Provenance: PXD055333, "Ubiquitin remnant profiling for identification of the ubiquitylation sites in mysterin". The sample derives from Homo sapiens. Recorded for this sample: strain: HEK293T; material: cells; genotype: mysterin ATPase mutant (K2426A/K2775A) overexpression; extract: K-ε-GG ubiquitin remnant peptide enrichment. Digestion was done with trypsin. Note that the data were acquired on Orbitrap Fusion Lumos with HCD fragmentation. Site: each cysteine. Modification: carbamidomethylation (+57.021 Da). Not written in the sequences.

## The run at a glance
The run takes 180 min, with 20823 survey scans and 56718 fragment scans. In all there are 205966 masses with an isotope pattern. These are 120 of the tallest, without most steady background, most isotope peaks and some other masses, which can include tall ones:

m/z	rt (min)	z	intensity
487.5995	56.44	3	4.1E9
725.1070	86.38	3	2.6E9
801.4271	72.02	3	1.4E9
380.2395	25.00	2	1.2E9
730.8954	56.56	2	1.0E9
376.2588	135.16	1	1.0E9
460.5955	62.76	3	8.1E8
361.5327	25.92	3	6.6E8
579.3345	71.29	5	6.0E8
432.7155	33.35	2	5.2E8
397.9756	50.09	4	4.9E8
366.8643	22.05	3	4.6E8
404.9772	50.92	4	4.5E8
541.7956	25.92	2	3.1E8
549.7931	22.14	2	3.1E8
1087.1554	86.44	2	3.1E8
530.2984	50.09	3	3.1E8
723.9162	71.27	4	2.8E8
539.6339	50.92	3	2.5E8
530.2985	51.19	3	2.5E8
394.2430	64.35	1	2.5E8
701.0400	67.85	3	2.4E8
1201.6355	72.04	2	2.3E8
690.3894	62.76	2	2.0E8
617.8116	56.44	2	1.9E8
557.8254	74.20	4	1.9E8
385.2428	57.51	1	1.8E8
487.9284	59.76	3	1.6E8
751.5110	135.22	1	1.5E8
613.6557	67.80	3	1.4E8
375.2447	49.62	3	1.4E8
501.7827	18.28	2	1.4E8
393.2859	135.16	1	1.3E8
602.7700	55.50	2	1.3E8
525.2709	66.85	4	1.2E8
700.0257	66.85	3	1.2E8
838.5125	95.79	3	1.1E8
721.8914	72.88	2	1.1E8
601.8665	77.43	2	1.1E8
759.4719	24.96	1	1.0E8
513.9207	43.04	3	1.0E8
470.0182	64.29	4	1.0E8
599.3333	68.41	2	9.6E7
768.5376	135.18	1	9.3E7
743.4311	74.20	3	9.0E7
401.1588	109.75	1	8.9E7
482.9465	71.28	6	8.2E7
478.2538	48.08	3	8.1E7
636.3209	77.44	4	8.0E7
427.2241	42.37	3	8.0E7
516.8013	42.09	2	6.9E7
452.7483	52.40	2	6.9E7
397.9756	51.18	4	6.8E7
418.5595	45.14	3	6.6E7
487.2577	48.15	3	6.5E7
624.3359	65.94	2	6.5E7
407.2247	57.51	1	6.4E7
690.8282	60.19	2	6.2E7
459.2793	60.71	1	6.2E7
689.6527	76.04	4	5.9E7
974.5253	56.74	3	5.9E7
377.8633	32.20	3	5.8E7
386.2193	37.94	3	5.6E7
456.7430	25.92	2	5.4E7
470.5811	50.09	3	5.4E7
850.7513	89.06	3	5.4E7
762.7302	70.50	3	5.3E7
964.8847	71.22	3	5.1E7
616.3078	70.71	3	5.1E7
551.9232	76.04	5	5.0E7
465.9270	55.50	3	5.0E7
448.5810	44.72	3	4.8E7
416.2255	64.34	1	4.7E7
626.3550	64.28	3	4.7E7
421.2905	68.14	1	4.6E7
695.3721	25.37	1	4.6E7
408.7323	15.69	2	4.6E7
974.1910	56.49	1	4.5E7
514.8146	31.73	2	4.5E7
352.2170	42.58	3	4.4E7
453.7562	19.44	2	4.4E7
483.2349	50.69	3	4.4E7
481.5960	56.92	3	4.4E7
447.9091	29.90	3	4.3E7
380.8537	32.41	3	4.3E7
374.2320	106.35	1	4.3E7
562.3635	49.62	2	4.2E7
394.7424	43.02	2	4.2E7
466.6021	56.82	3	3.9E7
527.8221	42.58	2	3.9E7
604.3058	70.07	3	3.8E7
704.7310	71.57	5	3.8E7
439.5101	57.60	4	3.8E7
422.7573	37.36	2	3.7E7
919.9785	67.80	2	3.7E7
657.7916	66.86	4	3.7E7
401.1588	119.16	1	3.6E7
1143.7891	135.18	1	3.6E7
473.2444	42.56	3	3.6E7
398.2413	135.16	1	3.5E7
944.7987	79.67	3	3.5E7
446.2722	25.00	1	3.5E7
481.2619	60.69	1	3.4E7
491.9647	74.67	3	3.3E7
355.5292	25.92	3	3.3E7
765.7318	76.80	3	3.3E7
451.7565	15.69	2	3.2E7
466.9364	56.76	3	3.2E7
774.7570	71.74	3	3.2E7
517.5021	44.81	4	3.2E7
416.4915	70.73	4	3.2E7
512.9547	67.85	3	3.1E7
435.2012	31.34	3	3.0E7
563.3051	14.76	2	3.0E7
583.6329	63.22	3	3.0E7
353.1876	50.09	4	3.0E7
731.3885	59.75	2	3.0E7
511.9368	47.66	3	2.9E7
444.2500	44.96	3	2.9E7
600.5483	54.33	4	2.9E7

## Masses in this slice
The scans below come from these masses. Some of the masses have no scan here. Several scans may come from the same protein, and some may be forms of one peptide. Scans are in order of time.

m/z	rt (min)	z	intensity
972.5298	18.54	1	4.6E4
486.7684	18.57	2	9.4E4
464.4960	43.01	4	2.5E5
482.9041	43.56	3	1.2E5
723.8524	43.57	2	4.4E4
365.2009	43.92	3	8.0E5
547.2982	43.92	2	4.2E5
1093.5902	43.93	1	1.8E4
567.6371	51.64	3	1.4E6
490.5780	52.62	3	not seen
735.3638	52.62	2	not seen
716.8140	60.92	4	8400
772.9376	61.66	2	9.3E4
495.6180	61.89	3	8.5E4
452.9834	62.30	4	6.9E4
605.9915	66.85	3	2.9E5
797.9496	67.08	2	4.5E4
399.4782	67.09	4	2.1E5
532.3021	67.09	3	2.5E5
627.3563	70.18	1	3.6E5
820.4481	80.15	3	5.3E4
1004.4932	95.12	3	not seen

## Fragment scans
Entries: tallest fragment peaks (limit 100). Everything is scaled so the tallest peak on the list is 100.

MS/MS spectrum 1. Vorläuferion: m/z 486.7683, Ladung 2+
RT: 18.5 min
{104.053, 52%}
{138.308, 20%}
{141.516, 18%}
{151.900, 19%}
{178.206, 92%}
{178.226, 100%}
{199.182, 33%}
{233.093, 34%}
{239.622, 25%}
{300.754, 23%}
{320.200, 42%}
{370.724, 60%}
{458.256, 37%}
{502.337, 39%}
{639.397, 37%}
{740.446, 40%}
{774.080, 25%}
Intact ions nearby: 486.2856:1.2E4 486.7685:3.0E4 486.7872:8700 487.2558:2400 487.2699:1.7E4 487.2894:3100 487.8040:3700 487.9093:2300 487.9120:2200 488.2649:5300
Best hit: MTTHLKK[GG] - fairly high
Fragment ions:
- y5^2, 370.72
- M immonium, 104.05
- y4^2, 320.20
- y5, 740.45
- y3, 502.34
- y4, 639.40
- b2, 233.09

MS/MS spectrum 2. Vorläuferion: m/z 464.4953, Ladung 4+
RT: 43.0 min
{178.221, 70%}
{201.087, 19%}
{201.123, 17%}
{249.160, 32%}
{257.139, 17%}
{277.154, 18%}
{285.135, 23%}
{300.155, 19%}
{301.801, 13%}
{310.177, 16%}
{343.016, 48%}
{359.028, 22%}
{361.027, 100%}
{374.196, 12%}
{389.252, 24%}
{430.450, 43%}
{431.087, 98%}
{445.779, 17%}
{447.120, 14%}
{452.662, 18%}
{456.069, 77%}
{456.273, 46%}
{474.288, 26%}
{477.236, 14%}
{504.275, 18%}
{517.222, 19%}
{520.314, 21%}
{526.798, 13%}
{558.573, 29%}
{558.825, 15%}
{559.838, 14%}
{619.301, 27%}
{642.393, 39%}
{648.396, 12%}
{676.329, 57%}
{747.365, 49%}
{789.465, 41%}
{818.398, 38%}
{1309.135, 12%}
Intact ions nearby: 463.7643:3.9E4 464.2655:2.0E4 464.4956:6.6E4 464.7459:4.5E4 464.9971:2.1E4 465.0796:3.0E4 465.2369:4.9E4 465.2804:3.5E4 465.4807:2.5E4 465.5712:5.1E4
Best hit: KDEGSYDLGK[GG]KPIYK - low; KDEGSYDLGKK[GG]PIYK - very low
Fragment ions for the first candidate:
- y7^2, 474.29
- y4, 520.31
- b5, 517.22
- y6^2, 445.78
- y2, 310.18

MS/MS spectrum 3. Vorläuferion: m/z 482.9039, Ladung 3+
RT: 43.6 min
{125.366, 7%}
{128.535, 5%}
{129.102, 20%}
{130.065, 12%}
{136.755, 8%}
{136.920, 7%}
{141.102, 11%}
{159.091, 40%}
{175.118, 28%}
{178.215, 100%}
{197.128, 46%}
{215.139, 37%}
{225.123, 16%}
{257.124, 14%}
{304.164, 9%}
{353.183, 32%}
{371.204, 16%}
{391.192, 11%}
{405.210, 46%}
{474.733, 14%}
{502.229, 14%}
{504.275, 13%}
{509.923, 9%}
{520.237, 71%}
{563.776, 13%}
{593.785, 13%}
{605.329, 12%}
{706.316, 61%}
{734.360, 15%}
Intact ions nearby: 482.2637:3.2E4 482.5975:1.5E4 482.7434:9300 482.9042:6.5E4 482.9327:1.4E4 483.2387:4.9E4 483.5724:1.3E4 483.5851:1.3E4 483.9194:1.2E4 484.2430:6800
Best hit: EIQQK[GG]WDTER - high
Fragment ions:
- y4, 520.24
- y5, 706.32
- y3, 405.21
- W immonium, 159.09
- a2, 215.14
- b3-18, 353.18
- y1, 175.12
- b2-18, 225.12
- b5^2, 371.20
- internal-QQ, 257.12
- y6^2, 474.73
- y4-18, 502.23
- y8-18^2, 593.79
- y2, 304.16

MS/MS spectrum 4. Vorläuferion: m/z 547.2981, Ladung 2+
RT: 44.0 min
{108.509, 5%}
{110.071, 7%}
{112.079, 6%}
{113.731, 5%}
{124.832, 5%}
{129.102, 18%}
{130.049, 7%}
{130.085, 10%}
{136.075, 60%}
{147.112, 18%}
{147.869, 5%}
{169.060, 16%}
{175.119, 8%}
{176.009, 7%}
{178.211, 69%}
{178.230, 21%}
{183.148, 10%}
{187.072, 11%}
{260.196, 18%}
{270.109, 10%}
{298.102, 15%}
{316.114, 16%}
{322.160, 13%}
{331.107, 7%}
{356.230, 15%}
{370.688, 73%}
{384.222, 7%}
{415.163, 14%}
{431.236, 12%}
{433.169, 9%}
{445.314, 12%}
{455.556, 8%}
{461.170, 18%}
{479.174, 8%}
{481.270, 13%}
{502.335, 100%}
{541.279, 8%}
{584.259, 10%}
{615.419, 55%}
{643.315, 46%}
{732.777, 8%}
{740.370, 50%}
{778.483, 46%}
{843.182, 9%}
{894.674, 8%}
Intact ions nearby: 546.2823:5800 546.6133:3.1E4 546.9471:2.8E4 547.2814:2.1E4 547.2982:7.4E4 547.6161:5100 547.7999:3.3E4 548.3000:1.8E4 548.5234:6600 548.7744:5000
Best hit: EGEYIK[GG]LK - high
Fragment ions:
- y3, 502.34
- Y immonium, 136.08
- y4, 615.42
- y5, 778.48
- b4-18, 461.17
- y1, 147.11
- y2, 260.20
- y1-18, 129.10
- b2-18, 169.06
- b3, 316.11
- b3-18, 298.10
- internal-IK[GG], 356.23
- b2, 187.07
- y1-17, 130.09
- b4, 479.17

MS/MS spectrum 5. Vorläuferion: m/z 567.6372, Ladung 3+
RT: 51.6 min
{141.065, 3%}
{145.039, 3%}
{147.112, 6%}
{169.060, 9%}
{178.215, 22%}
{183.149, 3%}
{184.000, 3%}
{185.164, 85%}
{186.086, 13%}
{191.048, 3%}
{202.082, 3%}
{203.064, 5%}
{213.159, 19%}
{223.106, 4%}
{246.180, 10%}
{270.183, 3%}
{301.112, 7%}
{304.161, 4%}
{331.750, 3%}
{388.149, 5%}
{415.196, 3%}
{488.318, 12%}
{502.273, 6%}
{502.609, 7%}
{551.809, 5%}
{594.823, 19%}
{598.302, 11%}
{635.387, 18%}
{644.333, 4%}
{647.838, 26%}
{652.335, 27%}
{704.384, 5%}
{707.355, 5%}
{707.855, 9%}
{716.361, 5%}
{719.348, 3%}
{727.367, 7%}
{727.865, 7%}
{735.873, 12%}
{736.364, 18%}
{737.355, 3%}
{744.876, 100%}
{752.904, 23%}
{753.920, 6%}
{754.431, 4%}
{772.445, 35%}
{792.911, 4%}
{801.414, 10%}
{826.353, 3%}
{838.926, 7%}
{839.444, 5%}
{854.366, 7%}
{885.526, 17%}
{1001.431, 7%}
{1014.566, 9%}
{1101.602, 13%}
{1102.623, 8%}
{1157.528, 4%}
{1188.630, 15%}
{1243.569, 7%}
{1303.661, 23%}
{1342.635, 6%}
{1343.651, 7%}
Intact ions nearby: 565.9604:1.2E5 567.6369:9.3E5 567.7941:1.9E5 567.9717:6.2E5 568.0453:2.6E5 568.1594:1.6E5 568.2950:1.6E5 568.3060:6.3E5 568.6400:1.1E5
Best hit: VIGQDSSEIHFK[GG]VK - high
Fragment ions:
- y12^2, 744.88
- a2, 185.16
- y5, 772.45
- y10^2, 652.34
- y10, 1303.66
- y9^2, 594.82
- b2, 213.16
- y4, 635.39
- y12-17^2, 736.36
- y6, 885.53
- y9, 1188.63
- y8, 1101.60
- internal-GQ, 186.09
- y12-18^2, 735.87
- y3, 488.32
- y13^2, 801.41
- y2, 246.18
- y11-17^2, 707.86
- y7, 1014.57
- internal-GQD, 301.11
- y1, 147.11
- y11^2, 716.36
- y11-18^2, 707.36
- internal-DS, 203.06
- y13-17^2, 792.91
- b12-18^2, 719.35
- b3, 270.18

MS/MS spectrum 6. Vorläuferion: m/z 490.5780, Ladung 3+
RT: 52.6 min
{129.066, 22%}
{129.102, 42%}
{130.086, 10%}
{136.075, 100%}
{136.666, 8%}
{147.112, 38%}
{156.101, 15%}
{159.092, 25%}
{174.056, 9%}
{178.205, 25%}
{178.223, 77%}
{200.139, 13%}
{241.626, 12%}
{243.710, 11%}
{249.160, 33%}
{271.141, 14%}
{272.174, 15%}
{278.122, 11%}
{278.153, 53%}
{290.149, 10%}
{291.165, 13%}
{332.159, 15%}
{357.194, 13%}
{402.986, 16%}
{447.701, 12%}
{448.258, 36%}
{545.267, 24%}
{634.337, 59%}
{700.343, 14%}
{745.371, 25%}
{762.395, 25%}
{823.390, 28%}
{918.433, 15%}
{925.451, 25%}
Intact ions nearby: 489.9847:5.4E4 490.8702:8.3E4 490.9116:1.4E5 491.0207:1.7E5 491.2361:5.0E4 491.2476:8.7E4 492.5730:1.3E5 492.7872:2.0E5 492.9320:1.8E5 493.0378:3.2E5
Best hit: AGSSK[GG]YQWGIMK - high
Fragment ions:
- Y immonium, 136.08
- y5, 634.34
- y2, 278.15
- y1-18, 129.10
- y1, 147.11
- y4, 448.26
- y7, 925.45
- W immonium, 159.09
- y6-17, 745.37
- y6, 762.40
- b5, 545.27
- b2, 129.07
- internal-WGI, 357.19
- y1-17, 130.09

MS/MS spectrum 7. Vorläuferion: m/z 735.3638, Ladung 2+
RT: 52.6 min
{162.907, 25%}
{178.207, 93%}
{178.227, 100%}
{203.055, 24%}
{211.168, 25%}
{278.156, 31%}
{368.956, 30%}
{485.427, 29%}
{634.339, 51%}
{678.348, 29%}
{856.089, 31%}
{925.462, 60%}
Same neutral mass as scan 6, at another charge and at about the same time. Shared peaks include scan 6's y2, y5 and y7.
Best hit: AGSSK[GG]YQWGIMK - fairly high
Fragment ions:
- y7, 925.46
- y5, 634.34
- y2, 278.16

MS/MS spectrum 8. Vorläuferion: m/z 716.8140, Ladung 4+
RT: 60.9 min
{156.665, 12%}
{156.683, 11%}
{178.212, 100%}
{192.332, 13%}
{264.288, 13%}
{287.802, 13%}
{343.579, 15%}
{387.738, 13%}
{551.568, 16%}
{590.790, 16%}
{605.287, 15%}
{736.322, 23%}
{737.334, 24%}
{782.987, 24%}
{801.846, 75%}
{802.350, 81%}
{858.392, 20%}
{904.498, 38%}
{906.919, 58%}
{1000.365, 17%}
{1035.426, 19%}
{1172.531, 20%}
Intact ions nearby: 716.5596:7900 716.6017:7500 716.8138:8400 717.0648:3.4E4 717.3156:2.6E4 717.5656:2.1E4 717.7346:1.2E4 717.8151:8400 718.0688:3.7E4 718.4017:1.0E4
Best hit: ETMCSSK[GG]NPIMSQCFDRSELSDK - low
Fragment ions:
- y13^2 isotope, 802.35
- y13^2, 801.85
- y15^2, 906.92
- y12^2, 736.32
- y14^2, 858.39

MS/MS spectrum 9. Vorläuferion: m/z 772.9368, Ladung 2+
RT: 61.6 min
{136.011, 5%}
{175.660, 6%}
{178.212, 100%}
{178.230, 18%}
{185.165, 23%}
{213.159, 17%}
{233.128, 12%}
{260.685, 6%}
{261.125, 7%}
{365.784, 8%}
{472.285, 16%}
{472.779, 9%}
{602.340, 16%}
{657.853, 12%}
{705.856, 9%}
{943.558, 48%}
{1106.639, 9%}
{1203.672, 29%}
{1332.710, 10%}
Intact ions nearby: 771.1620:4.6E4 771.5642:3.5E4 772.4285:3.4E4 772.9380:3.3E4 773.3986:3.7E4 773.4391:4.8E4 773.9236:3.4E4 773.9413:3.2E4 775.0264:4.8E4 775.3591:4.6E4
Best hit: VLEPYPSK[GG]LSGLK - medium; VLEPYPSKLSGLK[GG] - very low
Fragment ions for the first candidate:
- y8, 943.56
- y10, 1203.67
- a2, 185.17
- b2, 213.16
- y10^2, 602.34
- y8^2, 472.29
- internal-PY-28, 233.13
- y11-18^2, 657.85
- y11, 1332.71
- y9, 1106.64
- internal-PY, 261.13

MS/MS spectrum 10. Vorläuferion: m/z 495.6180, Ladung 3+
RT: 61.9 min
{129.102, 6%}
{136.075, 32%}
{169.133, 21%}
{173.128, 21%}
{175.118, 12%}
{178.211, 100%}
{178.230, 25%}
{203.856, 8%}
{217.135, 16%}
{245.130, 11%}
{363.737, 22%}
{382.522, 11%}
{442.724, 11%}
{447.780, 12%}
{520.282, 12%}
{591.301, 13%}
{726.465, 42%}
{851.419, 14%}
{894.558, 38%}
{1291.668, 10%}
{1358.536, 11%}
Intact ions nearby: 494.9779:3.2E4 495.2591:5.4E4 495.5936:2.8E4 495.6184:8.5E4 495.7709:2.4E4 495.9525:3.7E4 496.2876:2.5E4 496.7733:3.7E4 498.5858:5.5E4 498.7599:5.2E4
Best hit: LMAFQPAPK[GG]VIR - fairly high
Fragment ions:
- y5, 726.47
- y7, 894.56
- y5^2, 363.74
- a2, 217.14
- b5, 591.30
- y7^2, 447.78
- y1, 175.12
- b2, 245.13

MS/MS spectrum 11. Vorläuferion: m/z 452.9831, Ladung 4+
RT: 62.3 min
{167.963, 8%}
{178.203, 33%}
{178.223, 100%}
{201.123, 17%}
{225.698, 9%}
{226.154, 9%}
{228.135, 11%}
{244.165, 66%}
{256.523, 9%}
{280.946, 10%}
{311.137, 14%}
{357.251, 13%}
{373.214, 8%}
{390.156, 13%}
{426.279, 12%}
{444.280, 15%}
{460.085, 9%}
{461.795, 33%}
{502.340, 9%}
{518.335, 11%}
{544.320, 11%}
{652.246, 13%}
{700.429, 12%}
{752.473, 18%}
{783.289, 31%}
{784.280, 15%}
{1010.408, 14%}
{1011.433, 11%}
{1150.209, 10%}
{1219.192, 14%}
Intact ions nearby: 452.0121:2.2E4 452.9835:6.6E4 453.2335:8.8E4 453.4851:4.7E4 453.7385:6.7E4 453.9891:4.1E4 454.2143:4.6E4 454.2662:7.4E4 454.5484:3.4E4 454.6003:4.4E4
Best hit: DHHFDMINIK[GG]SIPK - high
Fragment ions:
- y2, 244.17
- b6, 783.29
- y4, 444.28
- b8, 1010.41
- y3, 357.25
- b3, 390.16
- b5, 652.25
- y4-18, 426.28
- y2-18, 226.15

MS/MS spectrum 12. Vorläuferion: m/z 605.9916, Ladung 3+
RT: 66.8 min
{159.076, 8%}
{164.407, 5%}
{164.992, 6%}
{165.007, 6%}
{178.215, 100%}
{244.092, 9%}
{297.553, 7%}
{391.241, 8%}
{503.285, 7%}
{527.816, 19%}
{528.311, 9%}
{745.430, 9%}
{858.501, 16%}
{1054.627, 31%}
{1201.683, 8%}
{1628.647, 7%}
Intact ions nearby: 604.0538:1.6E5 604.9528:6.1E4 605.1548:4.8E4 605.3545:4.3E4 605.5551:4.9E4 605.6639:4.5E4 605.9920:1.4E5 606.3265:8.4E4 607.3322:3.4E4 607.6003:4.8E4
Best hit: SANVNEFPVLK[GG]ADGIK - fairly high
Fragment ions:
- y9, 1054.63
- y9^2, 527.82
- y7, 858.50
- y6, 745.43
- internal-ADG, 244.09
- b2, 159.08
- y10, 1201.68
- y5, 503.29

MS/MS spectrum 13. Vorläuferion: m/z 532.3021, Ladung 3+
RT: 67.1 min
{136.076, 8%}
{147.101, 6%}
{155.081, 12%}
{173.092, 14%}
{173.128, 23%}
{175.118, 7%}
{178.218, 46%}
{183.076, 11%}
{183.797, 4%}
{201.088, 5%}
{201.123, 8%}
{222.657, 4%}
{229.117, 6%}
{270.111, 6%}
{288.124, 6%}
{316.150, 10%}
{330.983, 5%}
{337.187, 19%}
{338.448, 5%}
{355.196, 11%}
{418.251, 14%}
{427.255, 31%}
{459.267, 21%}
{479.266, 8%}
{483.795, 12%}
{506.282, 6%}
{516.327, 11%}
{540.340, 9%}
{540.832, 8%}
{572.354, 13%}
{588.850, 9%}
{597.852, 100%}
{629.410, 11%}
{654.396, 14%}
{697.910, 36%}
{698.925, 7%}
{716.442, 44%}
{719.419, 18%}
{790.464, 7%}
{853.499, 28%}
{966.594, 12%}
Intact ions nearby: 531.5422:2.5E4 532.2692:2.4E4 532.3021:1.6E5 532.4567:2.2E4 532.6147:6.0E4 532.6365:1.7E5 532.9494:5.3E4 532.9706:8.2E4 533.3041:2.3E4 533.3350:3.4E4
Best hit: EASIDILHSIVK[GG]R - high
Fragment ions:
- y9^2, 597.85
- y5, 716.44
- y11^2, 697.91
- y6^2, 427.26
- y6, 853.50
- internal-SI-28, 173.13
- a2, 173.09
- y10^2, 654.40
- y6-18^2, 418.25
- y7^2, 483.80
- y7, 966.59
- y4, 629.41
- b2-18, 183.08
- y3, 516.33
- internal-SID, 316.15
- y8^2, 540.34
- y9-18^2, 588.85
- internal-SI, 201.12
- y1, 175.12
- internal-ID, 229.12
- b3, 288.12
- b3-18, 270.11
- b2, 201.09

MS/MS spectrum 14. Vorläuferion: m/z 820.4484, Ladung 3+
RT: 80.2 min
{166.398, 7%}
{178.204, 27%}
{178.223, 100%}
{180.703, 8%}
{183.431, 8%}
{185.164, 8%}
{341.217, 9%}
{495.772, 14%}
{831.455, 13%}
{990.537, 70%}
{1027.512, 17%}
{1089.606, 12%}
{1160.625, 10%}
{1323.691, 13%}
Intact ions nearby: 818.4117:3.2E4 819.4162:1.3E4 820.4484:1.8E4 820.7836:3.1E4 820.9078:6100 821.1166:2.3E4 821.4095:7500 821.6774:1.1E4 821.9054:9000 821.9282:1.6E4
Best hit: VLQALGSEPIQYAVPVVK[GG]YDR - fairly high
Fragment ions:
- y7, 990.54
- y7^2, 495.77
- y13^2, 831.46
- y8, 1089.61
- b3, 341.22
- a2, 185.16

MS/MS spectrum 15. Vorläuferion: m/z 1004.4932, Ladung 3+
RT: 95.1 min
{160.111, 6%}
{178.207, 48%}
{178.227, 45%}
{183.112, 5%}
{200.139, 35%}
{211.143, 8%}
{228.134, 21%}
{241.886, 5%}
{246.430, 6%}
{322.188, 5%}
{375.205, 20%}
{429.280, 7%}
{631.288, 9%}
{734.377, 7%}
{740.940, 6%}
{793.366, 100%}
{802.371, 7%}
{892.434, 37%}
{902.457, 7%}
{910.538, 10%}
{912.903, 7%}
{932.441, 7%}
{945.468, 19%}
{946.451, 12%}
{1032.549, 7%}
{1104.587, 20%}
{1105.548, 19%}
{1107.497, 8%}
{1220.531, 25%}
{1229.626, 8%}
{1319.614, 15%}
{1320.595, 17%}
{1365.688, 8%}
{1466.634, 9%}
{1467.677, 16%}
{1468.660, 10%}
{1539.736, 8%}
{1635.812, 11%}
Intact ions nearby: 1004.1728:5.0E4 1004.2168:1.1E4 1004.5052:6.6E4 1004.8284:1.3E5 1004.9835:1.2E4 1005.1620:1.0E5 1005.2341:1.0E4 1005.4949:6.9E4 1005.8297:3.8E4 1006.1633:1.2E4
Best hit: NLFEDQNTLTSICEK[GG]VIVPNMEFR - fairly high
Fragment ions:
- y6, 793.37
- y7, 892.43
- a2, 200.14
- b2, 228.13
- b3, 375.21
- y9, 1104.59
- y12, 1635.81
- internal-CEK[GG]V, 631.29
- y2, 322.19

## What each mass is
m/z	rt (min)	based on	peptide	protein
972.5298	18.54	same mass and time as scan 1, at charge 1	MTTHLKK[GG]	SUMO1
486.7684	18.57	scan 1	MTTHLKK[GG]	SUMO1
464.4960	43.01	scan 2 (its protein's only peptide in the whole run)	KDEGSYDLGK[GG]KPIYK (site uncertain)	SDC4 (rests on one peptide)
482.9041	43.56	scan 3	EIQQK[GG]WDTER	LARS1
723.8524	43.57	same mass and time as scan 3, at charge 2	EIQQK[GG]WDTER	LARS1
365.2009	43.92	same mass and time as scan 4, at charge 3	EGEYIK[GG]LK	SUMO1
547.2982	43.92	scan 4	EGEYIK[GG]LK	SUMO1
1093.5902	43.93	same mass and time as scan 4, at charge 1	EGEYIK[GG]LK	SUMO1
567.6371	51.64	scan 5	VIGQDSSEIHFK[GG]VK	SUMO1 (or a close relative)
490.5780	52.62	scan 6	AGSSK[GG]YQWGIMK	LARS1
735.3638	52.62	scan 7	AGSSK[GG]YQWGIMK	LARS1
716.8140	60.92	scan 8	ETMCSSK[GG]NPIMSQCFDRSELSDK (uncertain)	MYO1C, if the peptide is right
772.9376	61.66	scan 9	VLEPYPSK[GG]LSGLK (site uncertain)	LARS1
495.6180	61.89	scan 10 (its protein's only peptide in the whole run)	LMAFQPAPK[GG]VIR	PYCR2 (rests on one peptide)
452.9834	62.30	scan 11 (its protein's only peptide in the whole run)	DHHFDMINIK[GG]SIPK	NDUFAF4 (rests on one peptide)
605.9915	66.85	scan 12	SANVNEFPVLK[GG]ADGIK	CSE1L
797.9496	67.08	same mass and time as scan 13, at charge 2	EASIDILHSIVK[GG]R	PSMD11
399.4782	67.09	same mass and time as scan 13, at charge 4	EASIDILHSIVK[GG]R	PSMD11
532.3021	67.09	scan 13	EASIDILHSIVK[GG]R	PSMD11
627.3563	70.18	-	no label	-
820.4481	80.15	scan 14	VLQALGSEPIQYAVPVVK[GG]YDR	MYO1C
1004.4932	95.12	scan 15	NLFEDQNTLTSICEK[GG]VIVPNMEFR	CSE1L

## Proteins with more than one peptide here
- Scans 1, 4 and 5: 3 peptides of Small ubiquitin-related modifier 1 (SUMO1, P63165). These scans cover residues 18-46 of its 101 residues. 1 of the peptides could also come from a close relative.
- Scans 3, 6, 7 and 9: 3 peptides of Leucine--tRNA ligase, cytoplasmic (LARS1, Q9P2J5). These scans cover residues 19-28, 151-162 and 271-283 of its 1176 residues.
- Scans 12 and 15: 2 peptides of Exportin-2 (CSE1L, P55060). These scans cover residues 332-355 and 471-486 of its 971 residues.